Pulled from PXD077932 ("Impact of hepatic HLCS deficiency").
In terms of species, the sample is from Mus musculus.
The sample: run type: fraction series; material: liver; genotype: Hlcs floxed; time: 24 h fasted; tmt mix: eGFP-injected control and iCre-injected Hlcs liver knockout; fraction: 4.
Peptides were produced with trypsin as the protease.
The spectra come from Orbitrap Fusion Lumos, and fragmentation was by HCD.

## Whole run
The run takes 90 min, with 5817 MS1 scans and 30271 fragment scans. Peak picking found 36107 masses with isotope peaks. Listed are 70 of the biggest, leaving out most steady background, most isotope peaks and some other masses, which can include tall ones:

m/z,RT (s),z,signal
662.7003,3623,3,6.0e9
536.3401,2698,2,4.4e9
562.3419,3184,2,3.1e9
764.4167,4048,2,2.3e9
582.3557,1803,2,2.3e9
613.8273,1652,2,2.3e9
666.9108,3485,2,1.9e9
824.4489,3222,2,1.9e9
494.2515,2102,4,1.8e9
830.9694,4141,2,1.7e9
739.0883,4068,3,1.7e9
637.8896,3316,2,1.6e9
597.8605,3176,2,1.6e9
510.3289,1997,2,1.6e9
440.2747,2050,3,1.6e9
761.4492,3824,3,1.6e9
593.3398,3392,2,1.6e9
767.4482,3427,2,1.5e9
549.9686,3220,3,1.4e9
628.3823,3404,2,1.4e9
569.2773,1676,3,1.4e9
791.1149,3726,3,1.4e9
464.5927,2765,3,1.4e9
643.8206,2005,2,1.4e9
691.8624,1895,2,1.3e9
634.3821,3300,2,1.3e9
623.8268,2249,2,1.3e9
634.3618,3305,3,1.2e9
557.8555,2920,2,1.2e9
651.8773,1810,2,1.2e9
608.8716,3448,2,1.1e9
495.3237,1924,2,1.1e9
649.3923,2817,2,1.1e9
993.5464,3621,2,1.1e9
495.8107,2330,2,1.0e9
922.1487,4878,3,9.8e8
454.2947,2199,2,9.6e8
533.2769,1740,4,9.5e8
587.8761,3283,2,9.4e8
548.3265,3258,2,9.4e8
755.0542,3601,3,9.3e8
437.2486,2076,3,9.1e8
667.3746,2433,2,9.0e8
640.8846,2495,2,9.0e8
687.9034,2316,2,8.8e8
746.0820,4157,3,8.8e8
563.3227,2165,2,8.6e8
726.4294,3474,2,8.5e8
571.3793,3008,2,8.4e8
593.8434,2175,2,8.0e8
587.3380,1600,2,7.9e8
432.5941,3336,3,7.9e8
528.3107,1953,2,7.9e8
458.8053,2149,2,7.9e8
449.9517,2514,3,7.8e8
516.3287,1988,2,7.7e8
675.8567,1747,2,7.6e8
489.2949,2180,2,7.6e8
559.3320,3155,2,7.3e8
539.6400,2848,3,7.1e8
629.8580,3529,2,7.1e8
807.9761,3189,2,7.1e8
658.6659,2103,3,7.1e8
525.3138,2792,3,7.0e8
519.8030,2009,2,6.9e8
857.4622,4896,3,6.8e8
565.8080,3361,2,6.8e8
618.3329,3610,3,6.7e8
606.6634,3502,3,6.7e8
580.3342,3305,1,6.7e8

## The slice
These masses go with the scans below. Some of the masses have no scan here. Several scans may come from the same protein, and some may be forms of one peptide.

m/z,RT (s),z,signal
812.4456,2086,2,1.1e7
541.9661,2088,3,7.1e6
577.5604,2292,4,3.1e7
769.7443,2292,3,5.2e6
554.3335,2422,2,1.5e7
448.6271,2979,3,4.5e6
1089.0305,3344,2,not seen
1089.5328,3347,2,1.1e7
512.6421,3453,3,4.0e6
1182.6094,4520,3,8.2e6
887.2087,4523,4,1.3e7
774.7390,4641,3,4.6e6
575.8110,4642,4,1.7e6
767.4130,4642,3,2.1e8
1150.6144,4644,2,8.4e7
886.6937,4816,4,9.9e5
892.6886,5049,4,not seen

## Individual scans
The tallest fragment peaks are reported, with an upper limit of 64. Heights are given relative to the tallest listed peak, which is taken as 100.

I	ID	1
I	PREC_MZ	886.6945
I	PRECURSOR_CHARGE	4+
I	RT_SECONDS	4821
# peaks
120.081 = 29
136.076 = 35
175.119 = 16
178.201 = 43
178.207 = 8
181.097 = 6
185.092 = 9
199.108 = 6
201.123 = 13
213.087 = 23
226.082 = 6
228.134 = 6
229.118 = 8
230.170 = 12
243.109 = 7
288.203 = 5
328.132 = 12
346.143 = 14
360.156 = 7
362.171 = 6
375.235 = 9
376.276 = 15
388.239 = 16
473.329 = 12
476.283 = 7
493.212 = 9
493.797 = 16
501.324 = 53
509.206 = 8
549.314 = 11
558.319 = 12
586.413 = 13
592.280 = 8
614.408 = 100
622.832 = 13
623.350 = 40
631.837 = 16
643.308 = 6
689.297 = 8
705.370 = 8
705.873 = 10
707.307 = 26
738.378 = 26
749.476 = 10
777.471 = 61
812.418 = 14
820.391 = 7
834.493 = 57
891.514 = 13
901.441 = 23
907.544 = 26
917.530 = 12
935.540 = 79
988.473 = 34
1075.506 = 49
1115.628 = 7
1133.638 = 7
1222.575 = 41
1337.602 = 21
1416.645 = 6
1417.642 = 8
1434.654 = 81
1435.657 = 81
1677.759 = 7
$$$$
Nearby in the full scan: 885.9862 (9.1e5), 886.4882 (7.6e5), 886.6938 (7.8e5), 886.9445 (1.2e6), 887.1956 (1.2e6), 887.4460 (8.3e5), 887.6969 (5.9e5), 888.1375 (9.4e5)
Peak identities:
ion	m/z
y1	175.119
y2	288.203
y3	375.235
y4	476.283
y5	623.350
y6	738.378
y7	901.441
y8	988.473
y9	1075.506
y10	1222.575
y11	1337.602
y12	1434.654
b2	388.239
b3	501.324
b4	614.408
b5	777.471
b6	834.493
b7	935.540
b9	1133.638
y12-18	1416.645
b7-18	917.530
b9-18	1115.628
a3	473.329
a4	586.413
a5	749.476
a7	907.544
int. TP-18	181.097
int. PD-28	185.092
int. TP	199.108
int. SI	201.123
int. PD	213.087
int. LN	228.134
int. DI	229.118
int. NQ	243.109
int. PTM[Oxidation]-18	328.132
int. PTM[Oxidation]	346.143
int. PDF	360.156
int. FVD	362.171
int. PTM[Oxidation]F	493.212
int. M[Oxidation]FVD	509.206
int. PTM[Oxidation]FV	592.280
int. PTM[Oxidation]FVD	707.307
immonium F	120.081
immonium Y	136.076
tag ion	230.170
y12-18 iso1	1417.642
y12 iso1	1435.657
Match: [TMT6plex]-GTLLYGTPTM[Oxidation]FVDILNQPDFSSYDFTSIR
Reliability: high, 99%
Could also be: nothing close

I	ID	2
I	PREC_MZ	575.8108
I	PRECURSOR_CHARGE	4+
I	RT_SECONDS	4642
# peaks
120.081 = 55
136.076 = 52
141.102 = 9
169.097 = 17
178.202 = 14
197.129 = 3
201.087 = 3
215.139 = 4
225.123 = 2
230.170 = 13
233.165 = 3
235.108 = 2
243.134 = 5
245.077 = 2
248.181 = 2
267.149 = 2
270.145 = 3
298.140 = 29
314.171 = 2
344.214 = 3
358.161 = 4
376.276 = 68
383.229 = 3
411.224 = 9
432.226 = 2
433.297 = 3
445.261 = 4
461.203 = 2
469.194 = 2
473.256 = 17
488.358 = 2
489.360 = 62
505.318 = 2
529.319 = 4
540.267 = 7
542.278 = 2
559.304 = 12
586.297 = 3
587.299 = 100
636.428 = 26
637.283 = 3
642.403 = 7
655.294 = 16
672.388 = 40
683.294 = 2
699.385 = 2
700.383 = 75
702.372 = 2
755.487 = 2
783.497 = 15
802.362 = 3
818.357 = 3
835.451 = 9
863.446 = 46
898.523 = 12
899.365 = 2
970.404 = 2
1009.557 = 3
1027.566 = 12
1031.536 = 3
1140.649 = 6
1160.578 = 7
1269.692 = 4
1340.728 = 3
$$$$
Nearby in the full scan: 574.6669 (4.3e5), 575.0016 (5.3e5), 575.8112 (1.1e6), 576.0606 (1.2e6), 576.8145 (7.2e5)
Peak identities:
ion	m/z
y1	376.276
y2	489.360
y3	636.428
y4	783.497
y5	898.523
y6	1027.566
y7	1140.649
y8	1269.692
y9	1340.728
b2	344.214
b3	473.256
b4	587.299
b5	700.383
b6	863.446
b8	1031.536
b9	1160.578
y6-18	1009.557
a3	445.261
a4	559.304
a5	672.388
a6	835.451
int. PA-28	141.102
int. PA	169.097
int. AE	201.087
int. EL-28	215.139
int. EL-18	225.123
int. EL	243.134
int. ED	245.077
int. PAE	298.140
int. AEL	314.171
int. LED	358.161
int. PAEL	411.224
int. YPAE	461.203
int. PAELE	540.267
int. PAELED	655.294
immonium F	120.081
immonium Y	136.076
tag ion	230.170
Match: [TMT6plex]-GGENIYPAELEDFFLK[TMT6plex]
Reliability: high, 99%
Could also be: nothing close

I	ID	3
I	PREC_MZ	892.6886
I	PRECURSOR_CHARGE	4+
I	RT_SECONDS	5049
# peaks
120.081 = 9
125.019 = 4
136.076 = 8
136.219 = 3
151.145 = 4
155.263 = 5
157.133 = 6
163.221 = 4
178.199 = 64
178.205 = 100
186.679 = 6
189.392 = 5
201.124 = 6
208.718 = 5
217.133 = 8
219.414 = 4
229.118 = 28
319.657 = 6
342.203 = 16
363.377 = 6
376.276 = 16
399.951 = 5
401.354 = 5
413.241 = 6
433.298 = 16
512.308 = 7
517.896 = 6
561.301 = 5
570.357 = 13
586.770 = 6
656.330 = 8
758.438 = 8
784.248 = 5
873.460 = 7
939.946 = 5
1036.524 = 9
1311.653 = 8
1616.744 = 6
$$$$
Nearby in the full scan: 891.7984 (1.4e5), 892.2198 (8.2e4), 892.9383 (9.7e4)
Peak identities:
ion	m/z
y1	376.276
y2	433.298
y3	570.357
y5	758.438
y6	873.460
y7	1036.524
y9	1311.653
y9^2	656.330
b2	229.118
b3	342.203
b5	512.308
a2	201.124
int. EIVA	413.241
immonium F	120.081
immonium Y	136.076
Match: VEIVAINDPFIDLNYM[Oxidation]VYMFQYDSTHGK[TMT6plex]
Reliability: low, 55%
Could also be: VEIVAINDPFIDLNYMVYM[Oxidation]FQYDSTHGK[TMT6plex] (very low, 35%)

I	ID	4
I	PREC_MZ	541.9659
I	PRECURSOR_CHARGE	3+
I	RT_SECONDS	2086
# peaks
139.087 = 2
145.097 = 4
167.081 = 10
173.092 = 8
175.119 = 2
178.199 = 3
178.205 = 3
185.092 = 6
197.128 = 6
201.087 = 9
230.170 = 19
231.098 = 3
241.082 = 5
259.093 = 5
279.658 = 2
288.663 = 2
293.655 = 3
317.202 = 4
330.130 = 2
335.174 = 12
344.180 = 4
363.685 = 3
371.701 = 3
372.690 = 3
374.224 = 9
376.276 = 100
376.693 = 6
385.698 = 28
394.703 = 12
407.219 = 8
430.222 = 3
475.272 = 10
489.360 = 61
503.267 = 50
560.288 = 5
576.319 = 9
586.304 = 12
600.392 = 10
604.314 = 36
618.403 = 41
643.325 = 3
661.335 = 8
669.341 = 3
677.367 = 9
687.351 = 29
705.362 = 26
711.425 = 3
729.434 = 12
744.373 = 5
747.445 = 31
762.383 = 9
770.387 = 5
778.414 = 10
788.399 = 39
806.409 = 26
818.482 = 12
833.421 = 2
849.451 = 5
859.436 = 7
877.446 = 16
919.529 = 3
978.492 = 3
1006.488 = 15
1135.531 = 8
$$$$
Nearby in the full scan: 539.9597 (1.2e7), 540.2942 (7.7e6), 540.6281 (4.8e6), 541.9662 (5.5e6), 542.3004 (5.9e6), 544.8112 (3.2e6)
Peak identities:
ion	m/z
y1	376.276
y2	489.360
y3	618.403
y4	747.445
y5	818.482
y6	919.529
b1	317.202
b2	374.224
b3	503.267
b4	604.314
b5	705.362
b6	806.409
b7	877.446
b8	1006.488
b9	1135.531
y3-18	600.392
y4-18	729.434
b4-18	586.304
b5-18	687.351
b6-18	788.399
b7-18	859.436
a3	475.272
a4	576.319
a5	677.367
a6	778.414
a7	849.451
a8	978.492
int. TA-28	145.097
int. TA	173.092
int. AE	201.087
int. ET	231.098
int. EE-18	241.082
int. EE	259.093
int. AEE	330.130
tag ion	230.170
Match: [TMT6plex]-SGETTTAEEIK[TMT6plex]
Reliability: high, 99%
Could also be: nothing close

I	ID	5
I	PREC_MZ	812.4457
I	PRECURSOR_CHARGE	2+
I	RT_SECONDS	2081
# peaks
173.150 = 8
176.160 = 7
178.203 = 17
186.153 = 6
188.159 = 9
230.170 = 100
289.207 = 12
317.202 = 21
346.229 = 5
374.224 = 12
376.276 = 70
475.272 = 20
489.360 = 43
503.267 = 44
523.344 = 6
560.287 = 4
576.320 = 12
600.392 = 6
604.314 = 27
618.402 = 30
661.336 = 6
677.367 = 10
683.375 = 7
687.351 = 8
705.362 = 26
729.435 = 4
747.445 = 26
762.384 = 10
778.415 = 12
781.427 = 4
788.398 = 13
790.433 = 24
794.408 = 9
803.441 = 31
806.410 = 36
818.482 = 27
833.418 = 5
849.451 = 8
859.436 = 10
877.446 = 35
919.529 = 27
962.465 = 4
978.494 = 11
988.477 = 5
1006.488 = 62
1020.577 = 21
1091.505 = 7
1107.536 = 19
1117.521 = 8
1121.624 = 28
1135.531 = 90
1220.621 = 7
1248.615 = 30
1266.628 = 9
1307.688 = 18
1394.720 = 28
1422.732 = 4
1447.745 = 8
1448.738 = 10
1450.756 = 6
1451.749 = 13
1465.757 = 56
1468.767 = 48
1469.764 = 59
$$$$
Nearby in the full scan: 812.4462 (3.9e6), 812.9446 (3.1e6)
Same neutral mass as scan 4, in a different charge state and at about the same time. The peaks in common include scan 4's b8, b9, y1, y2, y3, y4, y5 and y6.
Peak identities:
ion	m/z
y1	376.276
y2	489.360
y3	618.402
y4	747.445
y5	818.482
y6	919.529
y7	1020.577
y8	1121.624
y10	1307.688
b1	317.202
b2	374.224
b3	503.267
b4	604.314
b5	705.362
b6	806.410
b7	877.446
b8	1006.488
b9	1135.531
b10	1248.615
y3-18	600.392
y4-18	729.435
b5-18	687.351
b6-18	788.398
b7-18	859.436
b8-18	988.477
b9-18	1117.521
a1	289.207
a2	346.229
a3	475.272
a4	576.320
a5	677.367
a6	778.415
a7	849.451
a8	978.494
a9	1107.536
a10	1220.621
precursor-18^2	803.441
tag ion	230.170
Match: [TMT6plex]-SGETTTAEEIK[TMT6plex]
Reliability: high, 99%
Could also be: nothing close

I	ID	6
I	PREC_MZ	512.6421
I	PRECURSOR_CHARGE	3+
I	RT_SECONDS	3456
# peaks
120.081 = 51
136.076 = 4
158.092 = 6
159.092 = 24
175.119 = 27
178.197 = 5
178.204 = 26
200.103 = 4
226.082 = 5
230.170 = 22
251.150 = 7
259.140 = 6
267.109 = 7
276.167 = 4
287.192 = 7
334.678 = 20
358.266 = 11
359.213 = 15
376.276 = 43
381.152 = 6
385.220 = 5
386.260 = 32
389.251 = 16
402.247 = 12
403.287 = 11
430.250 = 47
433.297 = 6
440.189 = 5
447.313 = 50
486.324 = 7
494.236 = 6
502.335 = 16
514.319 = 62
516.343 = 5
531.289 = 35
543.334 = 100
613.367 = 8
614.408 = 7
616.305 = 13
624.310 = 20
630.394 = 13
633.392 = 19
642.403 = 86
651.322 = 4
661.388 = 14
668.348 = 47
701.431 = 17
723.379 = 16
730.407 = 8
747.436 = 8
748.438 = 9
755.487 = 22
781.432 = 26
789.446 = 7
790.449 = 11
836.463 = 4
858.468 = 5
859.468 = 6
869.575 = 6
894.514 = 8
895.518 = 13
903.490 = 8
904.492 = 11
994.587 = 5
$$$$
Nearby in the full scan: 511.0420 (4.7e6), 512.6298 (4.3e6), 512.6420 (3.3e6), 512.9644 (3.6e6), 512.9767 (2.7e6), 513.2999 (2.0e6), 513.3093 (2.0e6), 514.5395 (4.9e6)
Peak identities:
ion	m/z
y1	175.119
y3	402.247
y4	531.289
y5	668.348
y5^2	334.678
y6	781.432
y7	894.514
b1	359.213
b2	430.250
b3	543.334
b4	642.403
b5	755.487
y1-17	158.092
y3-17	385.220
y5-17	651.322
a4	614.408
int. LH	251.150
int. HE	267.109
int. HEN	381.152
int. LHEN	494.236
tag ion	230.170
Match: [TMT6plex]-EALVILHENIR
Reliability: high, 99%
Could also be: nothing close

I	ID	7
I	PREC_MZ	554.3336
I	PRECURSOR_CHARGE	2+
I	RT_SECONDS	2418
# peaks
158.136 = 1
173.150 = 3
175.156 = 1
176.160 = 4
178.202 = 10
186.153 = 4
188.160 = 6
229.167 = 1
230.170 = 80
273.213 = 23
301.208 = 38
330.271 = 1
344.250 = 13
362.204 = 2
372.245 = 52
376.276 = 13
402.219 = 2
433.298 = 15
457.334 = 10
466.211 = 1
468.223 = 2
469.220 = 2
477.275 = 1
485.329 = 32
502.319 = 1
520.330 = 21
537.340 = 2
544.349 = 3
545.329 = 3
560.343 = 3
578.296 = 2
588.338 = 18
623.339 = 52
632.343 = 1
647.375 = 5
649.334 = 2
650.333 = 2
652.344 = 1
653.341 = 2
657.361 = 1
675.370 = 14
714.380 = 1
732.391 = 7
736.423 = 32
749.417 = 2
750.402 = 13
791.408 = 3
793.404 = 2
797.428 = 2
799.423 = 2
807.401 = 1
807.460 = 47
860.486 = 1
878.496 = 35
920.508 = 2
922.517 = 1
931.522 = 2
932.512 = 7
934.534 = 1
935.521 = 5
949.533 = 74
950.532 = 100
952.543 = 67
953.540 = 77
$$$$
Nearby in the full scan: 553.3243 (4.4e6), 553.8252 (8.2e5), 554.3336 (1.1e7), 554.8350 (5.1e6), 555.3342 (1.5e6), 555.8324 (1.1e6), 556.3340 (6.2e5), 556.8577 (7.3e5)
Peak identities:
ion	m/z
y1	376.276
y2	433.298
y3	520.330
y4	623.339
y5	736.423
y6	807.460
b1	301.208
b2	372.245
b3	485.329
b4	588.338
b5	675.370
b6	732.391
y3-18	502.319
b5-18	657.361
b6-18	714.380
a1	273.213
a2	344.250
a3	457.334
a4	560.343
a5	647.375
precursor-18^2	545.329
tag ion	230.170
Match: [TMT6plex]-AAICSGK[TMT6plex]
Reliability: high, 99%
Could also be: nothing close

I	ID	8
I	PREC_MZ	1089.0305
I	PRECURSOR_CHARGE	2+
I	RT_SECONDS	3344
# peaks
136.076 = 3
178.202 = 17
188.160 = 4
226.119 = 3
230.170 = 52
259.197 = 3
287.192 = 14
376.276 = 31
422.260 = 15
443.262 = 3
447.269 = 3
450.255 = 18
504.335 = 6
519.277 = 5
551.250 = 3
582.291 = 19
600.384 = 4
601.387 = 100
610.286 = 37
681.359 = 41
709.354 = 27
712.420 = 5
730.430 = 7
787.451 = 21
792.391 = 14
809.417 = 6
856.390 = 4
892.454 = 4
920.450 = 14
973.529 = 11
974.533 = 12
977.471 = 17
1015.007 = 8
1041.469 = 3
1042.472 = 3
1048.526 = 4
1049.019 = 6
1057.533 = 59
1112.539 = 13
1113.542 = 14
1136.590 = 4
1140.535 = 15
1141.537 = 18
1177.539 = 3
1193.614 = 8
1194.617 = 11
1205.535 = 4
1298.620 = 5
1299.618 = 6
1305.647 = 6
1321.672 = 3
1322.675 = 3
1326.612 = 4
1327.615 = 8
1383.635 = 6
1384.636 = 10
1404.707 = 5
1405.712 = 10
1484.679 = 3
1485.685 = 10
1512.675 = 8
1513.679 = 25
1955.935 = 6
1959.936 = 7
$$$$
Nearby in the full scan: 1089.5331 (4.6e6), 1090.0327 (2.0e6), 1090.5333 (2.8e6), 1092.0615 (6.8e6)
Peak identities:
ion	m/z
y1	376.276
y2	504.335
y3	601.387
y4	730.430
y5	787.451
y6	973.529
y7	1136.590
y8	1193.614
y9	1321.672
b1	287.192
b2	450.255
b3	610.286
b4	709.354
b5	856.390
b7	1041.469
y4-18	712.420
y10-64	1404.707
b5-64	792.391
b6-64	920.450
b7-64	977.471
b8-64	1140.535
b9-64	1326.612
b10-64	1383.635
b11-64	1512.675
a1	259.197
a2	422.260
a3	582.291
a4	681.359
int. PQ	226.119
immonium Y	136.076
tag ion	230.170
y6 iso1	974.533
b7 iso1	1042.472
b8-64 iso1	1141.537
y9 iso1	1322.675
Match: [TMT6plex]-GYC[Carbamidomethyl]VM[Oxidation]QGYWGEPQK[TMT6plex]
Reliability: high, 99%
Could also be: nothing close

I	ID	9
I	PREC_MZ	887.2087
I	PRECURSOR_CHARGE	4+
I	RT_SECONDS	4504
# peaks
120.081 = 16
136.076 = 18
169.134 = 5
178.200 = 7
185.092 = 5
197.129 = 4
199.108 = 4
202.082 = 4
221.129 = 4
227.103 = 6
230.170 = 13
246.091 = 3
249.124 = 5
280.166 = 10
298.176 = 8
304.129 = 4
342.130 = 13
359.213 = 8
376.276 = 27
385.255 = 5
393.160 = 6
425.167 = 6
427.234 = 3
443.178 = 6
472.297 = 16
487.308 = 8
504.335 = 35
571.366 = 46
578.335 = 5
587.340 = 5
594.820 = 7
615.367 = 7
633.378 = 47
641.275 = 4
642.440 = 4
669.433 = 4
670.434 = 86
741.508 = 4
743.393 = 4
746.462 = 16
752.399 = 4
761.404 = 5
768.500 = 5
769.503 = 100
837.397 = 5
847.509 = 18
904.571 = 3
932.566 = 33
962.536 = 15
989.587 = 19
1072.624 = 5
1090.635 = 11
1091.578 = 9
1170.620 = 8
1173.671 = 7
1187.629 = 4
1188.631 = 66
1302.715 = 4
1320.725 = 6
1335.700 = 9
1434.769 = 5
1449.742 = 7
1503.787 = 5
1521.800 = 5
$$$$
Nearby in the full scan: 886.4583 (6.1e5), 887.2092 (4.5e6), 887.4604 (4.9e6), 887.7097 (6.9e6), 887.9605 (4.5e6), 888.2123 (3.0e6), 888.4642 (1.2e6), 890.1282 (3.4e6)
Peak identities:
ion	m/z
y1	376.276
y2	504.335
y3	633.378
y4	746.462
y5	847.509
y6	962.536
y7	1091.578
y8	1188.631
y8^2	594.820
y9	1335.700
y10	1449.742
b1	359.213
b2	472.297
b3	571.366
b4	670.434
b5	769.503
b6	932.566
b7	989.587
b8	1090.635
b10	1320.725
b11	1434.769
b12	1521.800
y2-17	487.308
y3-18	615.367
y8-18	1170.620
b8-18	1072.624
b9-18	1173.671
b10-18	1302.715
b12-18	1503.787
a4	642.440
a5	741.508
a6	904.571
int. PV-28	169.134
int. SP	185.092
int. PV	197.129
int. PE-28	199.108
int. NS	202.082
int. TF-28	221.129
int. PE	227.103
int. MN	246.091
int. TF	249.124
int. PVT-18	280.166
int. PVT	298.176
int. PED	342.130
int. FMN	393.160
int. PEDT	443.178
immonium F	120.081
immonium Y	136.076
tag ion	230.170
Match: [TMT6plex]-ELVVVYGTTENSPVTFMNFPEDTLEQK[TMT6plex]
Reliability: high, 99%
Could also be: nothing close

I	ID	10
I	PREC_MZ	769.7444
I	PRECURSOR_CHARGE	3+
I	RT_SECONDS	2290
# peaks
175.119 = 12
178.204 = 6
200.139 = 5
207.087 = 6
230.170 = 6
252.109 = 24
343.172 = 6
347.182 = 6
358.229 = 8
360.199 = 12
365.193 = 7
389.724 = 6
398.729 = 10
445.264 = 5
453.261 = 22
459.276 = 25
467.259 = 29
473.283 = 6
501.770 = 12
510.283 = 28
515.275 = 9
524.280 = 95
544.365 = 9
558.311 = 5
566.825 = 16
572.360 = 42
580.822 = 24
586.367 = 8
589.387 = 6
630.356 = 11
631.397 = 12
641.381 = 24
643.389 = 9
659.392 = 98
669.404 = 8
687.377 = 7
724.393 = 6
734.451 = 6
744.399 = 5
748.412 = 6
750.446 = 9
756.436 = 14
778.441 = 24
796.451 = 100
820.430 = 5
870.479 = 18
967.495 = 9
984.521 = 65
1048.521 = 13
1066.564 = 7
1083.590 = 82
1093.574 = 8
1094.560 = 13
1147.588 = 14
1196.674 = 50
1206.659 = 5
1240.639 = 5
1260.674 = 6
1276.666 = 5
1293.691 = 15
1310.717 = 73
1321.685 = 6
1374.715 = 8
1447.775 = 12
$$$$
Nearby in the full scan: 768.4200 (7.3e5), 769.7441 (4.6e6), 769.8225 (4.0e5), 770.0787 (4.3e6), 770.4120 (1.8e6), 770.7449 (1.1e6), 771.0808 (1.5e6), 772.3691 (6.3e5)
Peak identities:
ion	m/z
y1	175.119
y3	360.199
y4	473.283
y5	586.367
y7	820.430
y9	1048.521
y10	1147.588
y11	1260.674
y12	1374.715
b2	358.229
b3	459.276
b4	572.360
b5	659.392
b6	796.451
b6^2	398.729
b7^2	467.259
b8^2	524.280
b9^2	580.822
b10^2	630.356
b11^2	687.377
b12^2	744.399
y3-17	343.172
y6-64	669.404
y7-64	756.436
y8-64	870.479
y9-64	984.521
y10-64	1083.590
y11-64	1196.674
y12-64	1310.717
y13-64	1447.775
b5-18	641.381
b6-18	778.441
b6-18^2	389.724
b8-18^2	515.275
a4	544.365
a5	631.397
precursor-64^3	748.412
int. HN	252.109
int. HNI	365.193
tag ion	230.170
Match: [TMT6plex]-GATLSHHNIVNNSM[Oxidation]LIGQR
Reliability: high, 99%
Could also be: nothing close

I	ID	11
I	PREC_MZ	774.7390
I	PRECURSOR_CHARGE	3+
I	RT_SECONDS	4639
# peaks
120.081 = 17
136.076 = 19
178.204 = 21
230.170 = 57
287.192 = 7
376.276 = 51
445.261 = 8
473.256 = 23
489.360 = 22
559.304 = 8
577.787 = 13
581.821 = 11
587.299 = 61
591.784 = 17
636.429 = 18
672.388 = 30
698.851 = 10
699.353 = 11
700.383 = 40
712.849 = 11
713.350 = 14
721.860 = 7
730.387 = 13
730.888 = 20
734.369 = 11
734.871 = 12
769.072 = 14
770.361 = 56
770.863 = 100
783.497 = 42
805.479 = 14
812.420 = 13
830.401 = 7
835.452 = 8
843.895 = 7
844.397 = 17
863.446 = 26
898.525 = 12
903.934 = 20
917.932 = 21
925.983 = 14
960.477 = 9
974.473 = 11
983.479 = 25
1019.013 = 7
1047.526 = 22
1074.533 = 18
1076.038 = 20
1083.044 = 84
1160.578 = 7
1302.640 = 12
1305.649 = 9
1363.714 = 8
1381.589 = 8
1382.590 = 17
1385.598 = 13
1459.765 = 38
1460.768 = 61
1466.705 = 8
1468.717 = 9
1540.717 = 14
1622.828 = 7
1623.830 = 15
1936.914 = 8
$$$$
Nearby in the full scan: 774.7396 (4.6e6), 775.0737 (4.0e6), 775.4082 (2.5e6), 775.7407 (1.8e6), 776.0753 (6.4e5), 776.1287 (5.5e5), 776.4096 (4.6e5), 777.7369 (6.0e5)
Against scan 2, the neutral mass is about 21.98 Da heavier. The peaks in common include scan 2's b5, b6, b9, y1, y2, y3, y4 and y5.
Peak identities:
ion	m/z
y1	376.276
y2	489.360
y3	636.429
y4	783.497
y5	898.525
y7^2	581.821
y10	1459.765
y10^2	730.387
y11	1622.828
b1	287.192
b3	473.256
b4	587.299
b5	700.383
b6	863.446
b9	1160.578
a3	445.261
a4	559.304
a5	672.388
a6	835.452
precursor-17^3	769.072
immonium F	120.081
immonium Y	136.076
tag ion	230.170
y10^2 iso1	730.888
y10 iso1	1460.768
Match: [TMT6plex]-GGENIYPAELEDFFLK[TMT6plex] plus a sodium ion in place of a proton (+21.982 Da), site not determined
Reliability: fairly high, 90%
Could also be: nothing close

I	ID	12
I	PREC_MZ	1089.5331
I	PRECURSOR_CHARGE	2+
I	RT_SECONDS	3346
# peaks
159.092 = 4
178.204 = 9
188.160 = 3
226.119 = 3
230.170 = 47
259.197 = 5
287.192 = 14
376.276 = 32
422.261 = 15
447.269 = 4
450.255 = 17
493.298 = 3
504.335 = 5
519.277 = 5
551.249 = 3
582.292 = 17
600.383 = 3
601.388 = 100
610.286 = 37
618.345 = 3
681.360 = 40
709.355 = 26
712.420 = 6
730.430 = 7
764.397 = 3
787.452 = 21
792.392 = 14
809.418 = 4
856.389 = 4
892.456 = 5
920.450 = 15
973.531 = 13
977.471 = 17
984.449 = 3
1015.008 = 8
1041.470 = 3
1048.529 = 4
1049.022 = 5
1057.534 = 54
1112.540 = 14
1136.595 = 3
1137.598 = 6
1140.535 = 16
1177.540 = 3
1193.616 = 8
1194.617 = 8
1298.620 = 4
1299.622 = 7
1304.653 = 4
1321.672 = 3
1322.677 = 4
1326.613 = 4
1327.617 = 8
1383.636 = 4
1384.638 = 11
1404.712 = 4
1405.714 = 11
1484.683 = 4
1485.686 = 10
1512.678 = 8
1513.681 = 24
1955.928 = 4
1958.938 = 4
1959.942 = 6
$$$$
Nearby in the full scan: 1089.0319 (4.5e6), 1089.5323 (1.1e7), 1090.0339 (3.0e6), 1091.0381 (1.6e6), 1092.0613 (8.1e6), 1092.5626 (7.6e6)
Peak identities:
ion	m/z
y1	376.276
y2	504.335
y3	601.388
y4	730.430
y5	787.452
y6	973.531
y7	1136.595
y8	1193.616
y9	1321.672
b1	287.192
b2	450.255
b3	610.286
b4	709.355
b5	856.389
b6	984.449
b7	1041.470
y4-18	712.420
y9-17	1304.653
y10-64	1404.712
b5-64	792.392
b6-64	920.450
b7-64	977.471
b8-64	1140.535
b9-64	1326.613
b10-64	1383.636
b11-64	1512.678
a1	259.197
a2	422.261
a3	582.292
a4	681.360
int. PQ	226.119
immonium W	159.092
tag ion	230.170
y7 iso1	1137.598
y8 iso1	1194.617
y9 iso1	1322.677
b9-64 iso1	1327.617
b10-64 iso1	1384.638
y10-64 iso1	1405.714
b11-64 iso1	1513.681
Match: [TMT6plex]-GYC[Carbamidomethyl]VM[Oxidation]QGYWGEPQK[TMT6plex] at M+1
Reliability: high, 99%
Could also be: nothing close

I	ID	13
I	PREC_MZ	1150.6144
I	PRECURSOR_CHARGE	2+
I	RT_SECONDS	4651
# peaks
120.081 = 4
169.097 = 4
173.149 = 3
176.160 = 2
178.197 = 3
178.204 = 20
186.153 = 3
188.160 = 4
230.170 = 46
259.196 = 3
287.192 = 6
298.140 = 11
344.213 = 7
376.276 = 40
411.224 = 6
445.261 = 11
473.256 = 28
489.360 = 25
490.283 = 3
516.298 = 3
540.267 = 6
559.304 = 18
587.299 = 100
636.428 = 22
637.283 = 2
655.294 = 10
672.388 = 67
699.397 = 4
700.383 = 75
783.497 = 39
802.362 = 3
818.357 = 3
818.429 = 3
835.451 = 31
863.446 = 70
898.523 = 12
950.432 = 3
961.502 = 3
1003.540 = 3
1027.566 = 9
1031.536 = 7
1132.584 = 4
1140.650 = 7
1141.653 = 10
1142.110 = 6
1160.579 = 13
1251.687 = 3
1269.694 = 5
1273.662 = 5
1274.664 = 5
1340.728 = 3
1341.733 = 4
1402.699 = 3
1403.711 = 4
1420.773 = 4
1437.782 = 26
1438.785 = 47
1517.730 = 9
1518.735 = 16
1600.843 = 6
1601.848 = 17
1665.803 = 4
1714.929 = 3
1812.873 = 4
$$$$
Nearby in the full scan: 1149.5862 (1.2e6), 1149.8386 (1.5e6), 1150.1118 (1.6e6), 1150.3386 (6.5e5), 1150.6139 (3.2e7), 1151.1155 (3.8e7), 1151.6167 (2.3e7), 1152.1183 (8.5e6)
Same neutral mass as scan 2, at another charge and at about the same time. Shared peaks include that scan's y2, y3, y4, y5, y6, y7, y8 and y9.
Peak identities:
ion	m/z
y1	376.276
y2	489.360
y3	636.428
y4	783.497
y5	898.523
y6	1027.566
y7	1140.650
y8	1269.694
y9	1340.728
y10	1437.782
y11	1600.843
b1	287.192
b2	344.213
b3	473.256
b4	587.299
b5	700.383
b6	863.446
b8	1031.536
b9	1160.579
b10	1273.662
b11	1402.699
b12	1517.730
y8-18	1251.687
a1	259.196
a3	445.261
a4	559.304
a5	672.388
a6	835.451
a8	1003.540
a9	1132.584
precursor-17^2	1142.110
int. PA	169.097
int. PAE	298.140
int. PAEL	411.224
int. PAELE	540.267
int. PAELED	655.294
immonium F	120.081
tag ion	230.170
y7 iso1	1141.653
b10 iso1	1274.664
y9 iso1	1341.733
b11 iso1	1403.711
b12 iso1	1518.735
Match: [TMT6plex]-GGENIYPAELEDFFLK[TMT6plex]
Reliability: high, 99%
Could also be: nothing close

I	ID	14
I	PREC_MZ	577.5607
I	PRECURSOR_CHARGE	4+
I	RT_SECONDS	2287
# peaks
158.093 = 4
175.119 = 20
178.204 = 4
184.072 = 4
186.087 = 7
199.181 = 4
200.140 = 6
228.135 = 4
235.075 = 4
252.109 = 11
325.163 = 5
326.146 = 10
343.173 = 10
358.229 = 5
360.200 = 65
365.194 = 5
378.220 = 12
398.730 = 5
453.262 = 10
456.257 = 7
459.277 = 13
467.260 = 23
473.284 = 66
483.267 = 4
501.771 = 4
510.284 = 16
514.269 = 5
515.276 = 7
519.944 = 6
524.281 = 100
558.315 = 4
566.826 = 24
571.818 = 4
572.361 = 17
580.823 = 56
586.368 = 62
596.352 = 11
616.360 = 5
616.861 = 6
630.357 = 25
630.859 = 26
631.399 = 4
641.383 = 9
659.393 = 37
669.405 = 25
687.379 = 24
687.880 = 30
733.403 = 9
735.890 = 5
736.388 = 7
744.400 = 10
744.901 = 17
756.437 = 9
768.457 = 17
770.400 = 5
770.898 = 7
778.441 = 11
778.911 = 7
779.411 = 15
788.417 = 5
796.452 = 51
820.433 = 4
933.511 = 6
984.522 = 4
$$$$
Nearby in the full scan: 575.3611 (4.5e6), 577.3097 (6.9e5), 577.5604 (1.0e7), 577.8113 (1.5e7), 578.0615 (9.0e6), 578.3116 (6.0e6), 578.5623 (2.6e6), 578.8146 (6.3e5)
The same neutral mass as scan 10, in a different charge state and at about the same time. The peaks in common include that scan's b10^2, b11^2, b12^2, y1, y3, y4, y5 and y7.
Peak identities:
ion	m/z
y1	175.119
y3	360.200
y4	473.284
y5	586.368
y6	733.403
y7	820.433
b2	358.229
b3	459.277
b4	572.361
b5	659.393
b6	796.452
b6^2	398.730
b7	933.511
b7^2	467.260
b8^2	524.281
b9^2	580.823
b10^2	630.357
b11^2	687.379
b12^2	744.400
y1-17	158.093
y3-17	343.173
y4-17	456.257
y6-64	669.405
y7-64	756.437
y9-64	984.522
b5-18	641.383
b6-18	778.441
b8-18^2	515.276
b9-18^2	571.818
b12-17^2	735.890
b13-18^2	778.911
b13-17^2	779.411
a5	631.399
a6	768.457
int. GQ	186.087
int. NI-28	200.140
int. NI	228.135
int. SM[Oxidation]	235.075
int. HN	252.109
int. HNI	365.194
b10^2 iso1	630.859
b11^2 iso1	687.880
b12-17^2 iso1	736.388
b12^2 iso1	744.901
Match: [TMT6plex]-GATLSHHNIVNNSM[Oxidation]LIGQR
Reliability: high, 99%
Could also be: nothing close

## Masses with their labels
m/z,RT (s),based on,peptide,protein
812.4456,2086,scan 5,[TMT6plex]-SGETTTAEEIK[TMT6plex],Acsf2
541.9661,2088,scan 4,[TMT6plex]-SGETTTAEEIK[TMT6plex],Acsf2
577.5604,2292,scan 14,[TMT6plex]-GATLSHHNIVNNSM[Oxidation]LIGQR,Acsf2
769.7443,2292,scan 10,[TMT6plex]-GATLSHHNIVNNSM[Oxidation]LIGQR,Acsf2
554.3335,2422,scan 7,[TMT6plex]-AAICSGK[TMT6plex],Gapdh
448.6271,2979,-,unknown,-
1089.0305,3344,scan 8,[TMT6plex]-GYC[Carbamidomethyl]VM[Oxidation]QGYWGEPQK[TMT6plex],Acsf2
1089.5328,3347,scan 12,[TMT6plex]-GYC[Carbamidomethyl]VM[Oxidation]QGYWGEPQK[TMT6plex] at M+1,Acsf2
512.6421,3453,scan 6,[TMT6plex]-EALVILHENIR,Acsf2
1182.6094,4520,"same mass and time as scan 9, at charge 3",[TMT6plex]-ELVVVYGTTENSPVTFMNFPEDTLEQK[TMT6plex],Acsf2
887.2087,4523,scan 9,[TMT6plex]-ELVVVYGTTENSPVTFMNFPEDTLEQK[TMT6plex],Acsf2
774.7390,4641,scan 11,[TMT6plex]-GGENIYPAELEDFFLK[TMT6plex] with a sodium ion in place of a proton (+21.982 Da); the site is not settled,Acsf2
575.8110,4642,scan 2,[TMT6plex]-GGENIYPAELEDFFLK[TMT6plex],Acsf2
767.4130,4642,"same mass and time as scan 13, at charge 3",[TMT6plex]-GGENIYPAELEDFFLK[TMT6plex],Acsf2
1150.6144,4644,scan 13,[TMT6plex]-GGENIYPAELEDFFLK[TMT6plex],Acsf2
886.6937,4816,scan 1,[TMT6plex]-GTLLYGTPTM[Oxidation]FVDILNQPDFSSYDFTSIR,Acsf2
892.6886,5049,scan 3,VEIVAINDPFIDLNYM[Oxidation]VYMFQYDSTHGK[TMT6plex] (site uncertain),Gapdh

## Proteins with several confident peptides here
- Scans 1, 2, 4, 5, 6, 8, 9, 10, 11, 12, 13 and 14: 7 peptides of Medium-chain acyl-CoA ligase ACSF2, mitochondrial (Acsf2, Q8VCW8). These scans cover residues 89-99, 272-290, 350-378, 403-429, 465-478, 516-531 and 560-570 of its 615 residues.
- Scans 3 and 7: 2 peptides of Glyceraldehyde-3-phosphate dehydrogenase (Gapdh, P16858). These scans cover residues 19-53 of its 333 residues.